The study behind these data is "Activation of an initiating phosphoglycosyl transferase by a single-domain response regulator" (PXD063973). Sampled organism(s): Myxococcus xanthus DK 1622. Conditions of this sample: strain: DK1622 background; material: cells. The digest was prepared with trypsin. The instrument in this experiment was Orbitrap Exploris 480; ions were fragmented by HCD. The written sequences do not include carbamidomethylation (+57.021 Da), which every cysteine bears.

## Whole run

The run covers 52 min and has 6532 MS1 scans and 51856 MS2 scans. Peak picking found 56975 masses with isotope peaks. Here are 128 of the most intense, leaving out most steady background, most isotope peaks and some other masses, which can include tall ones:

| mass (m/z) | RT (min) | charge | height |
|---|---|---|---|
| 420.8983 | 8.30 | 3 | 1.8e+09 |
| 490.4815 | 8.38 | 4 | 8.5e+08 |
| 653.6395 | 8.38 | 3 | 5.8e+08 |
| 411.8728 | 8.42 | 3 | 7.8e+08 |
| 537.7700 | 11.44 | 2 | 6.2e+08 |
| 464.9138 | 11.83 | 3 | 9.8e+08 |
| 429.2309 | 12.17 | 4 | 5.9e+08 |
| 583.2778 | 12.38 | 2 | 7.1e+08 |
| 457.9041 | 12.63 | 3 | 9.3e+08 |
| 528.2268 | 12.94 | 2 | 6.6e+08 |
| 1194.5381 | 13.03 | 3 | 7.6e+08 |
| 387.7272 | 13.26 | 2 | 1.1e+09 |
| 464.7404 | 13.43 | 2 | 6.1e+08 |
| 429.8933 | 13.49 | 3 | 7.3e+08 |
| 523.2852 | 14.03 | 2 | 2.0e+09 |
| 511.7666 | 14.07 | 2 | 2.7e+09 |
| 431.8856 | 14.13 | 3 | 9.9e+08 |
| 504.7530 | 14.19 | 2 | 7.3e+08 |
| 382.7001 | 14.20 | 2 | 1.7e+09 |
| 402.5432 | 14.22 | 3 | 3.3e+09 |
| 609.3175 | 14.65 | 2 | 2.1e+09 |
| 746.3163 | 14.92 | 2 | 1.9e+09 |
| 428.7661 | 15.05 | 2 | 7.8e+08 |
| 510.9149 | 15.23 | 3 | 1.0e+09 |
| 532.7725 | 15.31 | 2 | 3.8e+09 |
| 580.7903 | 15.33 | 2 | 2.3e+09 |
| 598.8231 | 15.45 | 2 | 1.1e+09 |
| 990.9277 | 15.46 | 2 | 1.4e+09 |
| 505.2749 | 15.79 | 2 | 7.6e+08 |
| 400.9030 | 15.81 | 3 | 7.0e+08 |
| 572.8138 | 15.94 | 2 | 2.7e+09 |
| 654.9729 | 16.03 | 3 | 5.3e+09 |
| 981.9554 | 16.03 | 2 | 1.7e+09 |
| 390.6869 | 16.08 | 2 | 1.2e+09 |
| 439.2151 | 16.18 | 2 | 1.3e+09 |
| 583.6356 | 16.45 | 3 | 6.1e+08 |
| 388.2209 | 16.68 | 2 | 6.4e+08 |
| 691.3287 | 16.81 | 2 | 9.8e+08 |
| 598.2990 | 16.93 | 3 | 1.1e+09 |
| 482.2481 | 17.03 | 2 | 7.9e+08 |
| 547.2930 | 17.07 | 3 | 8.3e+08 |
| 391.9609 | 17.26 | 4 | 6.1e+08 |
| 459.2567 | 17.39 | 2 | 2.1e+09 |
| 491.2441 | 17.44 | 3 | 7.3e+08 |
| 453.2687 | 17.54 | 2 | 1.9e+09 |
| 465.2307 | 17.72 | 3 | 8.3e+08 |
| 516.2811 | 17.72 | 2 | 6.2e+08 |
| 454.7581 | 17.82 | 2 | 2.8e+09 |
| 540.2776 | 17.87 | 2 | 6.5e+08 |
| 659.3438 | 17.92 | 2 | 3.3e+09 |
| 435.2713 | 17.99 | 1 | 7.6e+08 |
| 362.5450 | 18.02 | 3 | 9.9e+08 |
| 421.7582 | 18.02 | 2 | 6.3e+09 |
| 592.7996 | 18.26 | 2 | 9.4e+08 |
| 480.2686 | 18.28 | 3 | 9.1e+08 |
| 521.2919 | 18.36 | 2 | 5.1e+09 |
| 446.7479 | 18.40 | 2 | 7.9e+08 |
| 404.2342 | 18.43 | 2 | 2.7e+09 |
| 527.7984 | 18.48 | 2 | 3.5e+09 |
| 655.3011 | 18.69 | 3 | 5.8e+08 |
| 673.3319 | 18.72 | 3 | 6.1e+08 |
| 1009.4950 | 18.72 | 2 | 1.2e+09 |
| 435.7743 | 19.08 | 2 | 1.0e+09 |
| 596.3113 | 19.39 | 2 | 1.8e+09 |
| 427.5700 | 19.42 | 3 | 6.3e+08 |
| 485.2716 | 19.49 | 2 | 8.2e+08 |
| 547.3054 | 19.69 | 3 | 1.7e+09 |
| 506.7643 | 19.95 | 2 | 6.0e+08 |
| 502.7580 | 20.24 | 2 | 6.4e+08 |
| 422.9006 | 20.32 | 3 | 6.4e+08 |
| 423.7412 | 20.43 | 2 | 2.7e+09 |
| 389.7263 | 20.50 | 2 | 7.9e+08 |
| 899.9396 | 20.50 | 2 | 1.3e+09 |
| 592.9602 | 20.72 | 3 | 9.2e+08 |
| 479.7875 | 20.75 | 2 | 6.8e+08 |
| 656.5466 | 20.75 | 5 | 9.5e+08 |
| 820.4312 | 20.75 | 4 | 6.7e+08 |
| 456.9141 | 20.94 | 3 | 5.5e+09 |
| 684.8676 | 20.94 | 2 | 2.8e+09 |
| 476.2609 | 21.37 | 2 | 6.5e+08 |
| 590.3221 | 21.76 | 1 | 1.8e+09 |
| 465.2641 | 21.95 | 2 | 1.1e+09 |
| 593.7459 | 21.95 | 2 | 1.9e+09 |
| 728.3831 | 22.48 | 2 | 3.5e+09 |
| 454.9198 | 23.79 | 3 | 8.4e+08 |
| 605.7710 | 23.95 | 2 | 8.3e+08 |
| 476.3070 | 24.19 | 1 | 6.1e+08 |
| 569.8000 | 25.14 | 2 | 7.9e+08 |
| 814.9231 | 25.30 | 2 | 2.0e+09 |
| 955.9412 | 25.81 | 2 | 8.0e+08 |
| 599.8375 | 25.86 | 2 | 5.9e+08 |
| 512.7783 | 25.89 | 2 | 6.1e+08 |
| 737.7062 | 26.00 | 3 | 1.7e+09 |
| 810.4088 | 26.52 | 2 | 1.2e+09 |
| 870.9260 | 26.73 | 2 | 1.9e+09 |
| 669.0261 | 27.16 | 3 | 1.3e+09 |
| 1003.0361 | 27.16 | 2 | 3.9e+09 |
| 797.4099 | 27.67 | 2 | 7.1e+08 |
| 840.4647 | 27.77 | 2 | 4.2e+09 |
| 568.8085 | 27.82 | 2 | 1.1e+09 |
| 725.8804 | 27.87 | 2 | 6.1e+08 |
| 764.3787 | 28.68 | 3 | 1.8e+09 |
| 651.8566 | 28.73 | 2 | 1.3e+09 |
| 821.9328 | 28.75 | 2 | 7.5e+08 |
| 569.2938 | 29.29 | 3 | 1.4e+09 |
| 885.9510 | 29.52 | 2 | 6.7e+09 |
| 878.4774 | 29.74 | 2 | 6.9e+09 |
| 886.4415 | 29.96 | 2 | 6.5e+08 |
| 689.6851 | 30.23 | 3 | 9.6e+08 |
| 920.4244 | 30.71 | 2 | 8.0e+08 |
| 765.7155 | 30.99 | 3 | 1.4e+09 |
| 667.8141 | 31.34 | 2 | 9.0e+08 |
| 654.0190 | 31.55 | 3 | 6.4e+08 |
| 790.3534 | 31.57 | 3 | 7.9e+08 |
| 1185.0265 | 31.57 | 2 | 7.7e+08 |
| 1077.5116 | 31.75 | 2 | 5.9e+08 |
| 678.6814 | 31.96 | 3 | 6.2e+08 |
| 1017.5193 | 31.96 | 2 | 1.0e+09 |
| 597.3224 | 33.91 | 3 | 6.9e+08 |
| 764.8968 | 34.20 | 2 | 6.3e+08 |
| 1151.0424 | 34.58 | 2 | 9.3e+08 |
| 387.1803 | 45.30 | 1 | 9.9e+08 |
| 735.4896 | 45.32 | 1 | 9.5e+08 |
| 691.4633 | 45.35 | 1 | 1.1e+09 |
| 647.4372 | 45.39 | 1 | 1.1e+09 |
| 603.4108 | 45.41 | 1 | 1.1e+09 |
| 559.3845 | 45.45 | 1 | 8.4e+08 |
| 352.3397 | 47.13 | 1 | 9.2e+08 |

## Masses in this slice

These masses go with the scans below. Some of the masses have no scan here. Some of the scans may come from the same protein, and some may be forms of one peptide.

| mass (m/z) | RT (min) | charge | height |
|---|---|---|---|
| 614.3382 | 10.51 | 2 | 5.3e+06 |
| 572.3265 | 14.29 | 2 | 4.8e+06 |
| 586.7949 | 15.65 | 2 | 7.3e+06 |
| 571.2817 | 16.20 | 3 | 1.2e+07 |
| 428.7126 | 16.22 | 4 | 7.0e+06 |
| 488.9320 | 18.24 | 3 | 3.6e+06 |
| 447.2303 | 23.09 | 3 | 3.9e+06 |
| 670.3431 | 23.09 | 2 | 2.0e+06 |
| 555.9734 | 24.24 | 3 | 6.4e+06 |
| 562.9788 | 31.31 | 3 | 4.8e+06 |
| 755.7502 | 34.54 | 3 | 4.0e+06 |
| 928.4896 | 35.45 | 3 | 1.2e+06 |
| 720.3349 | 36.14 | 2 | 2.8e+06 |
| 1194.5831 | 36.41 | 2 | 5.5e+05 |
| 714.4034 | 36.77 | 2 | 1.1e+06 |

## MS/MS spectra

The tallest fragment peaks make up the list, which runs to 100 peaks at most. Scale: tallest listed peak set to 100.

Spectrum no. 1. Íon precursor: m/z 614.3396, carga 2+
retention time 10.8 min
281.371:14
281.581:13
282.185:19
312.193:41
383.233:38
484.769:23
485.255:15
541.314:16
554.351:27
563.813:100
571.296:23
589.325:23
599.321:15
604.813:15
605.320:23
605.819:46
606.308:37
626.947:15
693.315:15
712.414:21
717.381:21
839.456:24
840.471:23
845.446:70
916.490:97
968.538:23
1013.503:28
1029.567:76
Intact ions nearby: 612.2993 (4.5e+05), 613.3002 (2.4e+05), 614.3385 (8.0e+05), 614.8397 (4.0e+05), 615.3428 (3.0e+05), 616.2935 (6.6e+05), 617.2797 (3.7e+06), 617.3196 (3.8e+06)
Candidate sequences:
#1 TPLAQQQQVSK (very strong)
Fragment matches:
- b3, 312.193
- b4, 383.233
- y10²⁺, 563.813
- y5, 589.325
- p-NH3²⁺, 605.819
- y6, 717.381
- y7, 845.446
- y8, 916.490
- y9, 1029.567

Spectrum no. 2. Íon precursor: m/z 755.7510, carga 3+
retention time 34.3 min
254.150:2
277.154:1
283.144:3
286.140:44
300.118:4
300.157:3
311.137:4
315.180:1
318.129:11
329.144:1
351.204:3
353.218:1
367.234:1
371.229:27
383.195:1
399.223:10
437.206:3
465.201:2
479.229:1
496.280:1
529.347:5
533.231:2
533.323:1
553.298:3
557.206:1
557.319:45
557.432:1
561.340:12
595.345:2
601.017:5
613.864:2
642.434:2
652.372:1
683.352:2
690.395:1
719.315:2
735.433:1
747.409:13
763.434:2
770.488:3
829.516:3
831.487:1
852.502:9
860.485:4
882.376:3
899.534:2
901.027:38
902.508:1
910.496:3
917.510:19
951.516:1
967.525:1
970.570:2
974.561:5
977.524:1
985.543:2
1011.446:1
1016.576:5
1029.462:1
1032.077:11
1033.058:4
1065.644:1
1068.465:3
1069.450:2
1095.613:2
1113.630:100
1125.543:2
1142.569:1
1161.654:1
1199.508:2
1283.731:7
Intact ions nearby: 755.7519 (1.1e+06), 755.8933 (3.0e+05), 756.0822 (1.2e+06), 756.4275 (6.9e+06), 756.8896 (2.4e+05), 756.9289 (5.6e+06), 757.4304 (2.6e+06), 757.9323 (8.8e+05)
Candidate sequences:
#1 TTDFPPARPGGVVAEQLGALLR (strong)
Fragment matches:
- b3-H2O, 300.118
- int. VAE, 300.157
- int. AEQ-H2O, 311.137
- b3, 318.129
- int. AEQ, 329.144
- int. VVAE, 399.223
- a4, 437.206
- b4, 465.201
- y5, 529.347
- y6, 642.434
- y7, 770.488
- y17²⁺, 852.502
- y8, 899.534
- y18²⁺, 901.027
- y9, 970.570
- y19²⁺, 974.561
- y20²⁺, 1032.077

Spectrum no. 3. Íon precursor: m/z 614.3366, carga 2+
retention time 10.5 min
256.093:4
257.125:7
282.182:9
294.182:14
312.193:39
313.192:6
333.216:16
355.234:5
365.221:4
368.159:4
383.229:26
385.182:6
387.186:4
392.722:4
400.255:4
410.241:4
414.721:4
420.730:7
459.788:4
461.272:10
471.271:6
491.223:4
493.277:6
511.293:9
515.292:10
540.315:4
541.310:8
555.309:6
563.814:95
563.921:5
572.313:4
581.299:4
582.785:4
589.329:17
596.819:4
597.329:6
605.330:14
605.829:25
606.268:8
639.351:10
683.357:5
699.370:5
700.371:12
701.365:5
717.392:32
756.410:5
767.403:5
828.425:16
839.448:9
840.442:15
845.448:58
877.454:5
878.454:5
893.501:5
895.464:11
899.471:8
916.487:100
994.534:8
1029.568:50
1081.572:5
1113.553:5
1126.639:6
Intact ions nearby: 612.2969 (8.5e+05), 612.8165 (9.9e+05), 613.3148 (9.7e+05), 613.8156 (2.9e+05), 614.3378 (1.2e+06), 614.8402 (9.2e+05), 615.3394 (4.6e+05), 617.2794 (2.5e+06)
The same precursor as scan 1 and at about the same time. Shared peaks include scan 1's b3, b4, y5, y6, y7, y8, y9 and y10²⁺.
Candidate sequences:
#1 TPLAQQQQVSK (very strong)
Fragment matches:
- int. QQ, 257.125
- int. PLA, 282.182
- b3-H2O, 294.182
- b3, 312.193
- y3, 333.216
- a4, 355.234
- b4-H2O, 365.221
- b4, 383.229
- int. QQQ, 385.182
- int. PLAQ, 410.241
- y7-NH3²⁺, 414.721
- y4, 461.272
- b5-H2O, 493.277
- b5, 511.293
- y9²⁺, 515.292
- y10-NH3²⁺, 555.309
- y10²⁺, 563.814
- y5-NH3, 572.313
- y5, 589.329
- p-H2O²⁺, 605.330
- p-NH3²⁺, 605.829
- b6, 639.351
- y6-H2O, 699.370
- y6-NH3, 700.371
- y6, 717.392
- b7, 767.403
- y7-NH3, 828.425
- y7, 845.448
- b8-H2O, 877.454
- b8-NH3, 878.454
- b8, 895.464
- y8-NH3, 899.471
- y8, 916.487
- b9, 994.534
- y9, 1029.568
- b10, 1081.572
- y10, 1126.639

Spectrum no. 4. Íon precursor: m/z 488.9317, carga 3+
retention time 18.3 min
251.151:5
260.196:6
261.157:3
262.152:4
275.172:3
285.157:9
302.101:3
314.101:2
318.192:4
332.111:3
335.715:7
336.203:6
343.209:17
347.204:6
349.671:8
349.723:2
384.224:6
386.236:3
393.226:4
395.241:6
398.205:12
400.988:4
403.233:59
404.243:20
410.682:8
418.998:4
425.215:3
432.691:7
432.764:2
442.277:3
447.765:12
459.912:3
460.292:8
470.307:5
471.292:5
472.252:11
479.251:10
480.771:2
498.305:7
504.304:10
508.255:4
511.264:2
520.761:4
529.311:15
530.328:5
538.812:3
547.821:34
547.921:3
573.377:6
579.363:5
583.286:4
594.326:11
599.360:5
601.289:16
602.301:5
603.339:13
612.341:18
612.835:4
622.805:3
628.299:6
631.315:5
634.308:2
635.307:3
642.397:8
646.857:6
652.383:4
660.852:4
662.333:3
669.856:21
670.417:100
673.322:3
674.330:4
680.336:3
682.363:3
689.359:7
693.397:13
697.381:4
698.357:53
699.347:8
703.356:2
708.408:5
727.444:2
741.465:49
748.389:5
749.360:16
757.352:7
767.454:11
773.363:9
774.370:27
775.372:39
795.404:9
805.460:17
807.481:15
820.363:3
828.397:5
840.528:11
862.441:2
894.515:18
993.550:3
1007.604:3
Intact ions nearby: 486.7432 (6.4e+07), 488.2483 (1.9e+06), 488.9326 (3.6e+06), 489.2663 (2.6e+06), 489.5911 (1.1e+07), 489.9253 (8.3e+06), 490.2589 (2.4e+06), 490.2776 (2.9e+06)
Candidate sequences:
#1 ATLRIDPPEEPAR (very strong)
Fragment matches:
- y3, 343.209
- y6²⁺, 349.671
- b7²⁺, 384.224
- y7²⁺, 398.205
- b4, 442.277
- y4, 472.252
- y5-H2O, 583.286
- y5, 601.289
- y11²⁺, 646.857
- b6-H2O, 652.383
- y6-H2O, 680.336
- y12²⁺, 697.381
- y6, 698.357
- b7, 767.454
- y7, 795.404
- b9, 993.550

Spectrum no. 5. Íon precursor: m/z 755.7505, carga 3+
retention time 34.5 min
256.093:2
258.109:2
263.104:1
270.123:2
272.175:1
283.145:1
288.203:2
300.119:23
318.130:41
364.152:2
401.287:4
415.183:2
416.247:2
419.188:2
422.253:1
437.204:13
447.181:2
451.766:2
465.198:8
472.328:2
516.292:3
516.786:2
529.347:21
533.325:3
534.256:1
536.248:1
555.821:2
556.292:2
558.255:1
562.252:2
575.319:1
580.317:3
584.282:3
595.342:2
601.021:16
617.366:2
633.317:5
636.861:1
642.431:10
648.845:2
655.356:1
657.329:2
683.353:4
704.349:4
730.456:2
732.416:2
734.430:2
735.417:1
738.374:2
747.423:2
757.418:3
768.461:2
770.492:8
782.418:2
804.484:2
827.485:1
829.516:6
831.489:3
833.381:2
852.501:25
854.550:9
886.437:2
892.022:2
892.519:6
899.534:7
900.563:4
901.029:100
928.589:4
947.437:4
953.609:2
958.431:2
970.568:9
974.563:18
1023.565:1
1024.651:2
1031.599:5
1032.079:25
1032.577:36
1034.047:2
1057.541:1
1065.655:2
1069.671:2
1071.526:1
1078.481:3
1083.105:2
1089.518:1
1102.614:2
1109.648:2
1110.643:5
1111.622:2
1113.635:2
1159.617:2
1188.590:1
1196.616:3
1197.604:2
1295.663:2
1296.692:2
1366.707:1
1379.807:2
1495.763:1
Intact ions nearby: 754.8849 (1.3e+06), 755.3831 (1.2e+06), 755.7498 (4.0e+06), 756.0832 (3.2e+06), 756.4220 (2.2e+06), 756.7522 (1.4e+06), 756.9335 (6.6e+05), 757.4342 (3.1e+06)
The same precursor as scan 2 and at about the same time. Shared peaks include that scan's y6, y7, y8, y9, y17²⁺, y18²⁺, y19²⁺ and y20²⁺.
Candidate sequences:
#1 TTDFPPARPGGVVAEQLGALLR (very strong)
Fragment matches:
- int. EQ, 258.109
- int. DF, 263.104
- y2, 288.203
- b3-H2O, 300.119
- b3, 318.130
- int. TDF, 364.152
- y3, 401.287
- int. PPAR, 422.253
- a4, 437.204
- b4, 465.198
- y4, 472.328
- y5, 529.347
- a5, 534.256
- b5, 562.252
- y6, 642.431
- y15²⁺, 768.461
- y7, 770.492
- y17²⁺, 852.501
- b8, 886.437
- y18-H2O²⁺, 892.022
- y18-NH3²⁺, 892.519
- y8, 899.534
- y18²⁺, 901.029
- y9, 970.568
- y19²⁺, 974.563
- y20-NH3²⁺, 1023.565
- y20²⁺, 1032.079
- y20²⁺+i, 1032.577
- b12, 1196.616
- b13, 1295.663
- b14, 1366.707
- y14, 1379.807
- b15, 1495.763

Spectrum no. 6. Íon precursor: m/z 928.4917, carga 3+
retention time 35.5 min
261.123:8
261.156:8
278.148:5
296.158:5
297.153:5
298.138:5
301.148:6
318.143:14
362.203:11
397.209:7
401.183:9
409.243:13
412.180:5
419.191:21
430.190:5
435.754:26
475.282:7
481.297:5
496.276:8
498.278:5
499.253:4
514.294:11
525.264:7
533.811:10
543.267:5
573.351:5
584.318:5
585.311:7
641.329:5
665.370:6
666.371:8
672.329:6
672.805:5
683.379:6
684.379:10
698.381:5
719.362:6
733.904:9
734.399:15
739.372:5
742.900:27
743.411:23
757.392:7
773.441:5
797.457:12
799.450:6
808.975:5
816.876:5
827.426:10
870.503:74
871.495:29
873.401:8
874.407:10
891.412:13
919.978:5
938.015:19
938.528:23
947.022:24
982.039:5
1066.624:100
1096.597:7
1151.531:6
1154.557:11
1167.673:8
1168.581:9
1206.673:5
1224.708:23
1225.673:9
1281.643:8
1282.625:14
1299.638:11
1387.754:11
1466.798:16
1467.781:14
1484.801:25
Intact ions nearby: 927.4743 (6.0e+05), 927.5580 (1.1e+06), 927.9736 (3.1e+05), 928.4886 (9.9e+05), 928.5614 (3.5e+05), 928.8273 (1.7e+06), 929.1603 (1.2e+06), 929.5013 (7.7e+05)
Candidate sequences:
#1 AQTELFNSPPTLPYGTPVPAQVLSGAK (very strong)
Fragment matches:
- int. PY, 261.123
- int. LF, 261.156
- int. PPT-H2O, 278.148
- int. PPT, 296.158
- int. PAQ, 297.153
- b3, 301.148
- int. PYG, 318.143
- y4, 362.203
- int. PPTL, 409.243
- b4-H2O, 412.180
- int. PYGT, 419.191
- b4, 430.190
- y9²⁺, 435.754
- y5, 475.282
- b5-H2O, 525.264
- y11²⁺, 533.811
- b5, 543.267
- b6-H2O, 672.329
- y15-H2O²⁺, 733.904
- y15-NH3²⁺, 734.399
- y15²⁺, 742.900
- y8, 773.441
- y16²⁺, 799.450
- y9, 870.503
- b8-H2O, 873.401
- b8-NH3, 874.407
- b8, 891.412
- y19-H2O²⁺, 938.015
- y19-NH3²⁺, 938.528
- y19²⁺, 947.022
- y20-NH3²⁺, 982.039
- y11, 1066.624
- y12, 1167.673
- b11-H2O, 1168.581
- y13-H2O, 1206.673
- y13, 1224.708
- b12-H2O, 1281.643
- b12-NH3, 1282.625
- b12, 1299.638
- y14, 1387.754
- y15-H2O, 1466.798
- y15-NH3, 1467.781
- y15, 1484.801

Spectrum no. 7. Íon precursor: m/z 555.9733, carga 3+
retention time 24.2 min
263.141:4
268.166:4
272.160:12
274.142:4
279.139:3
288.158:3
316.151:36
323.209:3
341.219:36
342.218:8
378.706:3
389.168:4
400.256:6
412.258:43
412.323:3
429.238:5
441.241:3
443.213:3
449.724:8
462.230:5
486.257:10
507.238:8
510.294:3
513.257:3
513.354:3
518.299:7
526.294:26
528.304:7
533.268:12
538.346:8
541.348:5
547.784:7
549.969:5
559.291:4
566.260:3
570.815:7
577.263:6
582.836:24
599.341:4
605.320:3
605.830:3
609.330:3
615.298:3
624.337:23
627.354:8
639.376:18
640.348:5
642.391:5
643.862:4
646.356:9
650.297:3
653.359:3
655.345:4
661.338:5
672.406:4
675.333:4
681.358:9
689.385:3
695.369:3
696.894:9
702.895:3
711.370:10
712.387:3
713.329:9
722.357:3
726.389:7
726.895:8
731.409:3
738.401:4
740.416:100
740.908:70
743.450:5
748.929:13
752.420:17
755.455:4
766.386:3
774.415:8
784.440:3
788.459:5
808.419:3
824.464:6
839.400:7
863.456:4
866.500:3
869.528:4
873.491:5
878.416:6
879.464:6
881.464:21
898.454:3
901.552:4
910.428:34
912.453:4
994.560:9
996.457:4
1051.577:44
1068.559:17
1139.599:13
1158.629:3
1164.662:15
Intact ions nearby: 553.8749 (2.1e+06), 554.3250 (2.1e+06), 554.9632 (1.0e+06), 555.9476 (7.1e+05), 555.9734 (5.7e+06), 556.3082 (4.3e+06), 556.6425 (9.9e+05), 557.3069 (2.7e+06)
Candidate sequences:
#1 SVSDILGLEKPDAPPK (very strong)
Fragment matches:
- b3, 274.142
- int. SDI, 316.151
- y3-H2O, 323.209
- y3, 341.219
- b4, 389.168
- y4, 412.258
- int. SDIL, 429.238
- y8²⁺, 441.241
- y10²⁺, 526.294
- p-H2O³⁺, 549.969
- y11²⁺, 582.836
- y6, 624.337
- y12²⁺, 639.376
- y13²⁺, 696.894
- y14-H2O²⁺, 731.409
- y14²⁺, 740.416
- y8-H2O, 863.456
- y8, 881.464
- y9, 994.560
- y10, 1051.577
- y11, 1164.662

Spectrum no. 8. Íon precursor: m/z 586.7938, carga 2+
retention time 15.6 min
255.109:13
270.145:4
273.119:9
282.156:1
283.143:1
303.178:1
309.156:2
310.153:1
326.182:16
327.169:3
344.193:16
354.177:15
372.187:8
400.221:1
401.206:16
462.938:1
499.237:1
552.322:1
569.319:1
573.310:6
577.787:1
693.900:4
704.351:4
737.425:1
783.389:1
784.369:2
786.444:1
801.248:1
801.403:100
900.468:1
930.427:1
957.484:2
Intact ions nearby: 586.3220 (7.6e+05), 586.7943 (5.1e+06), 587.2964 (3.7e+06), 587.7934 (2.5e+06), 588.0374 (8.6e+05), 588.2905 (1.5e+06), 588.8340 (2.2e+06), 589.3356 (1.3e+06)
Candidate sequences:
#1 GGTGVPMGNVGAR (very strong)
Fragment matches:
- b4-H2O, 255.109
- b4, 273.119
- y3, 303.178
- a5, 344.193
- b5-H2O, 354.177
- b5, 372.187
- y8²⁺, 401.206
- int. PMGNV, 499.237
- y6, 573.310
- p-H2O²⁺, 577.787
- y7, 704.351
- y8-NH3, 784.369
- y8, 801.403
- y9, 900.468

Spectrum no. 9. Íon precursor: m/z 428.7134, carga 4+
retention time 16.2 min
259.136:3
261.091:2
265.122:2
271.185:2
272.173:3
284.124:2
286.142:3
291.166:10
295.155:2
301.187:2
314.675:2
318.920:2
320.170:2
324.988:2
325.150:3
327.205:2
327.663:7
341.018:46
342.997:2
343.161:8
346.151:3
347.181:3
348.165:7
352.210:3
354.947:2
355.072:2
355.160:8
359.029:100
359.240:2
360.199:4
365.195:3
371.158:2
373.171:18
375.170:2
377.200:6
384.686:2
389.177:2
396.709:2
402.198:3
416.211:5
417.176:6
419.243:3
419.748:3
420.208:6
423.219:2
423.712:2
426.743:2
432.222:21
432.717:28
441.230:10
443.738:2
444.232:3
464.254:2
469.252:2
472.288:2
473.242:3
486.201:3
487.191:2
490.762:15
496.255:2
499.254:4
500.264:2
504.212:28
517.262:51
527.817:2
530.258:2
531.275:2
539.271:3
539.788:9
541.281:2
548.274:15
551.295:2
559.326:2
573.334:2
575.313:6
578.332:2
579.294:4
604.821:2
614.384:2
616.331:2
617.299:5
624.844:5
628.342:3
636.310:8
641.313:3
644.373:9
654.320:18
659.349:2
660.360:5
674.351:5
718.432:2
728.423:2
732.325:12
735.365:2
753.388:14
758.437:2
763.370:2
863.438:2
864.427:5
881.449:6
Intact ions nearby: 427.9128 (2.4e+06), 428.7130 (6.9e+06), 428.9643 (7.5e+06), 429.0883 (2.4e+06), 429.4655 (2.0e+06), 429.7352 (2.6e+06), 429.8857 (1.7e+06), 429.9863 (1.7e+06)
Candidate sequences:
#1 DKEMLDVQVHPEGSK (very strong)
Fragment matches:
- y5²⁺, 259.136
- int. EM, 261.091
- int. PEG, 284.124
- y3, 291.166
- int. VQV, 327.205
- y6²⁺, 327.663
- int. DVQ, 343.161
- b3-H2O, 355.160
- int. QVH, 365.195
- int. PEGS, 371.158
- b3, 373.171
- y7²⁺, 377.200
- y4-H2O, 402.198
- y4, 420.208
- y8-H2O²⁺, 432.222
- y8-NH3²⁺, 432.717
- y8²⁺, 441.230
- b4-H2O, 486.201
- b4-NH3, 487.191
- y9²⁺, 490.762
- y5-H2O, 499.254
- b4, 504.212
- y5, 517.262
- y10-H2O²⁺, 539.271
- y10²⁺, 548.274
- y11²⁺, 604.821
- b5, 617.299
- y6-H2O, 636.310
- y6, 654.320
- b6, 732.325
- y7, 753.388
- y8-H2O, 863.438
- y8-NH3, 864.427
- y8, 881.449

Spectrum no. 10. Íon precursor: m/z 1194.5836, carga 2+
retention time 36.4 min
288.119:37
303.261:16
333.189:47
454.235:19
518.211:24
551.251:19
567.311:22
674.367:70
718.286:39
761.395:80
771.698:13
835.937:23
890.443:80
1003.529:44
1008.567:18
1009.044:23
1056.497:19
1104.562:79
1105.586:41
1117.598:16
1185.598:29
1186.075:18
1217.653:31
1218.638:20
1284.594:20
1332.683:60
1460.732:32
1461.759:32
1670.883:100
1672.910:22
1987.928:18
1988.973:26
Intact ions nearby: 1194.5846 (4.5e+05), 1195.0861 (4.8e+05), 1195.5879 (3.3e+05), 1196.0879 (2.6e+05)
Candidate sequences:
#1 AESLSDDPLQDITIESPMLTGR (very strong)
Fragment matches:
- b3, 288.119
- y3, 333.189
- int. PLQDI, 567.311
- y6, 674.367
- b7, 718.286
- y7, 761.395
- y15²⁺, 835.937
- y8, 890.443
- y9, 1003.529
- b10, 1056.497
- y10, 1104.562
- p-H2O²⁺, 1185.598
- p-NH3²⁺, 1186.075
- y11, 1217.653
- b12, 1284.594
- y12, 1332.683
- y13, 1460.732
- y15, 1670.883
- y18, 1987.928

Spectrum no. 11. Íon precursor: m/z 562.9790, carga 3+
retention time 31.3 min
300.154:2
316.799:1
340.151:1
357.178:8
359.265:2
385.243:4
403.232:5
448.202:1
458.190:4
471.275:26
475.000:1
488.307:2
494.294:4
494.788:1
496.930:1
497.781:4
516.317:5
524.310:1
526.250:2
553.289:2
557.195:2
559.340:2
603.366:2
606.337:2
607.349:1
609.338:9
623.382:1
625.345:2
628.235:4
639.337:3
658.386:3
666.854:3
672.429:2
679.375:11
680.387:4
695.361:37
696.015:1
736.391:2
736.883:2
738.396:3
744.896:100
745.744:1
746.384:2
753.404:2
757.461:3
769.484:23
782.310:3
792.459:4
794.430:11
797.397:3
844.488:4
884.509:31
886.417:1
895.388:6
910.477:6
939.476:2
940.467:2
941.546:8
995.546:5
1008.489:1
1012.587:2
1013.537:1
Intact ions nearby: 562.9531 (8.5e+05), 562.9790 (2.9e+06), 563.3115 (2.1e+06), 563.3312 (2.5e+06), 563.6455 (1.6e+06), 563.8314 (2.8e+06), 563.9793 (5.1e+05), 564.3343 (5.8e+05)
Candidate sequences:
#1 VVVGDTELRDLMALR (very strong)
Fragment matches:
- y8²⁺, 494.294
- y13³⁺, 496.930
- y5, 603.366
- y10²⁺, 609.338
- y11²⁺, 666.854
- y12²⁺, 695.361
- y13²⁺, 744.896
- y14²⁺, 794.430
Looks chimeric with: GMCHAAPGIIYLLDR/3 at m/z 562.95, with y3 403.232, y4 516.317, b5 557.195, b6 628.235, y5 679.375, b8 782.310, y6 792.459, b9 895.388

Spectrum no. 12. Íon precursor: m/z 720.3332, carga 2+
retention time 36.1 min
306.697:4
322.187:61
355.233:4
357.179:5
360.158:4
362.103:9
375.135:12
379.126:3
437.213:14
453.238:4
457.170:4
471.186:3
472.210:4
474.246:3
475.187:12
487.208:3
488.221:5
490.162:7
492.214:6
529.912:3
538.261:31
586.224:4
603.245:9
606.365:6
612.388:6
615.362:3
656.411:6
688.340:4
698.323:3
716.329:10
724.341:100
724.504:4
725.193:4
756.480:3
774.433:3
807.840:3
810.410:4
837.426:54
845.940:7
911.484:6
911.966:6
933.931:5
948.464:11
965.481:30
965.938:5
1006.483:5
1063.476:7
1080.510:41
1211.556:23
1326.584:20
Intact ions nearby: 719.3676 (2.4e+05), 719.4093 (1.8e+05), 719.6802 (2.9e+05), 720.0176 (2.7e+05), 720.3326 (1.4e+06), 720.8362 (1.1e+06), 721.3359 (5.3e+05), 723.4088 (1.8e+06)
Candidate sequences:
#1 LDMDQLWTDFR (very strong)
Fragment matches:
- y2, 322.187
- int. DQL, 357.179
- b3, 360.158
- int. DMD, 362.103
- int. MDQ, 375.135
- y3, 437.213
- b4-H2O, 457.170
- b4, 475.187
- int. DMDQ, 490.162
- y4, 538.261
- b5-NH3, 586.224
- b5, 603.245
- b6-H2O, 698.323
- b6, 716.329
- y5, 724.341
- y6, 837.426
- y7-NH3, 948.464
- y7, 965.481
- y8-NH3, 1063.476
- y8, 1080.510
- y9, 1211.556
- y10, 1326.584

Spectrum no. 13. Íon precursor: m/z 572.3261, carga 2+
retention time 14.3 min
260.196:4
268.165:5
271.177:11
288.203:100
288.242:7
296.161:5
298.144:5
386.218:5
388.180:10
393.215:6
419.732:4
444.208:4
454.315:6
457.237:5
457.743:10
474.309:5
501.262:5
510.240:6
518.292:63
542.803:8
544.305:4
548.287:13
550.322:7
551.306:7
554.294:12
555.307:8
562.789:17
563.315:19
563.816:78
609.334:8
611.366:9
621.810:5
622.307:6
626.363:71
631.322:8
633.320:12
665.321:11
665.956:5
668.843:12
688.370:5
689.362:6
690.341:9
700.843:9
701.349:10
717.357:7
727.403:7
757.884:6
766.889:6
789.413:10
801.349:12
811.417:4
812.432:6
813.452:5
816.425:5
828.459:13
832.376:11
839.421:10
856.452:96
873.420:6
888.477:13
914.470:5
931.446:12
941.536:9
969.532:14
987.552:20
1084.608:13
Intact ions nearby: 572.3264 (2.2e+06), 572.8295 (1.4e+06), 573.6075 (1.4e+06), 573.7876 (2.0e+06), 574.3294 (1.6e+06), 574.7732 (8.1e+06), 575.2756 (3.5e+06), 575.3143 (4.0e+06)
Candidate sequences:
#1 RVVVGDTELR (very strong)
Fragment matches:
- y2-NH3, 271.177
- y2, 288.203
- b4, 454.315
- y4-NH3, 501.262
- y4, 518.292
- p-H2O²⁺, 563.315
- p-NH3²⁺, 563.816
- b6-NH3, 609.334
- b6, 626.363
- y5, 633.320
- y6, 690.341
- b7, 727.403
- y7, 789.413
- a8, 828.459
- b8-NH3, 839.421
- b8, 856.452
- y8, 888.477
- a9, 941.536
- b9, 969.532
- y9, 987.552

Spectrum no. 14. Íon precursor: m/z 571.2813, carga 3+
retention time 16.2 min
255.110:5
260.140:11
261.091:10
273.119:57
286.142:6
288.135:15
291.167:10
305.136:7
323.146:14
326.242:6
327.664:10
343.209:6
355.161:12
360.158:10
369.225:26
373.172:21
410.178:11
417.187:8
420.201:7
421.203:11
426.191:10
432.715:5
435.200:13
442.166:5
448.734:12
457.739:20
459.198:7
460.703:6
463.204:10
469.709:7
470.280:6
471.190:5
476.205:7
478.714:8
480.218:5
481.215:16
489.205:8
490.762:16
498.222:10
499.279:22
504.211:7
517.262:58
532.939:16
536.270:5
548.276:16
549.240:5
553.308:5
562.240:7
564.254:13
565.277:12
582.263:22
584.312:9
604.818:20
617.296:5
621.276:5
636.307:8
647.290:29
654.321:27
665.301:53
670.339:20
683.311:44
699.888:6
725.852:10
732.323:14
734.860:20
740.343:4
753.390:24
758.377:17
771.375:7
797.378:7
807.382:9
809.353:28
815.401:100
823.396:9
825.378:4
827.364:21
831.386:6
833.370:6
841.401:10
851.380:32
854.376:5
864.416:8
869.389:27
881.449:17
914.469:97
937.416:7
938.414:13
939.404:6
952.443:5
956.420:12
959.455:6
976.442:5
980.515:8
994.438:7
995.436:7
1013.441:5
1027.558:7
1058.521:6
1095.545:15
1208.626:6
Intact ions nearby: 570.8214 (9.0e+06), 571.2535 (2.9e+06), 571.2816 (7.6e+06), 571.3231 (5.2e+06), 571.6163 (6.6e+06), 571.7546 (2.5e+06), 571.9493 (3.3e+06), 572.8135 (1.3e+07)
Same neutral mass as scan 9, at another charge and at about the same time. The peaks in common include that scan's y5, y6, y6²⁺, y7, y8, y9²⁺, y10²⁺ and y11²⁺.
Candidate sequences:
#1 DKEMLDVQVHPEGSK (very strong)
Fragment matches:
- y3, 291.167
- y6²⁺, 327.664
- b3-H2O, 355.161
- int. MLD, 360.158
- b3, 373.172
- y8-NH3²⁺, 432.715
- int. EMLD, 489.205
- y9²⁺, 490.762
- b4, 504.211
- y5, 517.262
- y14³⁺, 532.939
- y10²⁺, 548.276
- p-H2O³⁺, 565.277
- y11²⁺, 604.818
- b5, 617.296
- y6-H2O, 636.307
- y6, 654.321
- y12²⁺, 670.339
- y13-H2O²⁺, 725.852
- b6, 732.323
- y13²⁺, 734.860
- y7, 753.390
- b7, 831.386
- y8-NH3, 864.416
- y8, 881.449
- b8, 959.455
- y9, 980.515
- b9, 1058.521
- y10, 1095.545
- y11, 1208.626
Looks chimeric with: LLVGSSNTPPR/2 at m/z 570.82, with b3 326.242, y3 369.225, y5 584.312, y7 758.377, y8 815.401, y9 914.469, y10 1027.558

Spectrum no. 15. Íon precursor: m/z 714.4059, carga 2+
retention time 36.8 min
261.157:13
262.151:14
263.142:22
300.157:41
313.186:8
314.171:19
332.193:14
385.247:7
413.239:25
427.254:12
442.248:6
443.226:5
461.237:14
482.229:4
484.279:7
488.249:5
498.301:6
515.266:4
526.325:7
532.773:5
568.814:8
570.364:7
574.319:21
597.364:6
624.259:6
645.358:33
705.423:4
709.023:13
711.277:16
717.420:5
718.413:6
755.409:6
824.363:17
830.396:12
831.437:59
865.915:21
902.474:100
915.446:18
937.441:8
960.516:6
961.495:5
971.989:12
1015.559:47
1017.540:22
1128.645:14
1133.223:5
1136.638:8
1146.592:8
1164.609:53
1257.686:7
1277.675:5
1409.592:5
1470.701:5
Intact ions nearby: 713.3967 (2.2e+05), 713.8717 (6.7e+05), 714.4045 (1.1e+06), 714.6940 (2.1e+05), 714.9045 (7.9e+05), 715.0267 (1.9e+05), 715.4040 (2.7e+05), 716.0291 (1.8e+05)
Candidate sequences:
#1 VAELLAWAIEAGGK (strong)
Fragment matches:
- y3, 261.157
- b3, 300.157
- int. AEL, 314.171
- y4, 332.193
- a4, 385.247
- b4, 413.239
- int. AELL, 427.254
- int. LAWA, 442.248
- y5-H2O, 443.226
- y5, 461.237
- b5, 526.325
- y6, 574.319
- b6, 597.364
- y7, 645.358
- y8, 831.437
- y9, 902.474
- y10, 1015.559
- y11, 1128.645
- y12, 1257.686

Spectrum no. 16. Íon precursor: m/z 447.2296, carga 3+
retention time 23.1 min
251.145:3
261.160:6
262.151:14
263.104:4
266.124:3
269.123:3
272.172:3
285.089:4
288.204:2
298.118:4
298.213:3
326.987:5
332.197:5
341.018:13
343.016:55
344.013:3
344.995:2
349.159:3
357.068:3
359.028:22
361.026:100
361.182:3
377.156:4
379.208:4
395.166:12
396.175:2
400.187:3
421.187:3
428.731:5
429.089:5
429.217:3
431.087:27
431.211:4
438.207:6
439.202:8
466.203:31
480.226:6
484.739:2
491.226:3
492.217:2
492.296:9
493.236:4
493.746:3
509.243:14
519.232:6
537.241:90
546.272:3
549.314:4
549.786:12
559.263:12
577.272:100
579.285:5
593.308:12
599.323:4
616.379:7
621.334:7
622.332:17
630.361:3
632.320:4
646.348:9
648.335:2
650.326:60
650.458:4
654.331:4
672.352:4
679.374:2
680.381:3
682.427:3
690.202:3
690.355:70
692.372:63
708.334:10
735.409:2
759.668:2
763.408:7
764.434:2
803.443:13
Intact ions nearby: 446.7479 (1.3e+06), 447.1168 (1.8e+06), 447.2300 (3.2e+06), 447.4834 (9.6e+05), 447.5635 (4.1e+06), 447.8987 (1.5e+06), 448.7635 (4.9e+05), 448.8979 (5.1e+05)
Candidate sequences:
#1 HAGEAALLEWSR (very strong)
Fragment matches:
- y2, 262.151
- b3, 266.124
- b6²⁺, 269.123
- int. ALL, 298.213
- b4-H2O, 377.156
- b4, 395.166
- a5, 438.207
- b5, 466.203
- a6, 509.243
- b6-H2O, 519.232
- b6, 537.241
- y4-H2O, 559.263
- y4, 577.272
- a7, 622.332
- b7-H2O, 632.320
- b7, 650.326
- y5-H2O, 672.352
- y5, 690.355
- a8, 735.409
- b8, 763.408
- y6, 803.443

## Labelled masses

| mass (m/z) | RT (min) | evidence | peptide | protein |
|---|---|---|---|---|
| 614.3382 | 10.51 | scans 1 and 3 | TPLAQQQQVSK | Helicase HerA central domain-containing protein (Q1DBY0) |
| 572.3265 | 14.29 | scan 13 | RVVVGDTELR | Helicase HerA central domain-containing protein (Q1DBY0) |
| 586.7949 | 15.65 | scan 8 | GGTGVPMGNVGAR | Helicase HerA central domain-containing protein (Q1DBY0) |
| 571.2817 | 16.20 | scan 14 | DKEMLDVQVHPEGSK | Helicase HerA central domain-containing protein (Q1DBY0) |
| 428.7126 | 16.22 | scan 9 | DKEMLDVQVHPEGSK | Helicase HerA central domain-containing protein (Q1DBY0) |
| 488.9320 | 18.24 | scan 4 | ATLRIDPPEEPAR | Helicase HerA central domain-containing protein (Q1DBY0) |
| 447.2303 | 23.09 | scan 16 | HAGEAALLEWSR | Helicase HerA central domain-containing protein (Q1DBY0) |
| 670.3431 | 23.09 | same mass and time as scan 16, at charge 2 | HAGEAALLEWSR | Helicase HerA central domain-containing protein (Q1DBY0) |
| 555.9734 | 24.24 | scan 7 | SVSDILGLEKPDAPPK | Helicase HerA central domain-containing protein (Q1DBY0) |
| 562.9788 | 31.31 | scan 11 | VVVGDTELRDLMALR | Helicase HerA central domain-containing protein (Q1DBY0) |
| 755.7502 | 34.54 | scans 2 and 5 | TTDFPPARPGGVVAEQLGALLR | Helicase HerA central domain-containing protein (Q1DBY0) |
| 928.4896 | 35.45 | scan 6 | AQTELFNSPPTLPYGTPVPAQVLSGAK | Helicase HerA central domain-containing protein (Q1DBY0) |
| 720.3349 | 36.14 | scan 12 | LDMDQLWTDFR | Helicase HerA central domain-containing protein (Q1DBY0) |
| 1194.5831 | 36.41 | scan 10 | AESLSDDPLQDITIESPMLTGR | Helicase HerA central domain-containing protein (Q1DBY0) |
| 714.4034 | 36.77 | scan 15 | VAELLAWAIEAGGK | Helicase HerA central domain-containing protein (Q1DBY0) |

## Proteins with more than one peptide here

- Scans 1, 2, 3, 4, 5, 6, 7, 8, 9, 10, 11, 12, 13, 14, 15 and 16: 13 peptides of Helicase HerA central domain-containing protein (MXAN_1591, Q1DBY0). These scans cover residues 414-462, 476-490, 526-547, 552-567, 573-584, 594-622, 628-654 and 688-709 of its 1161 residues.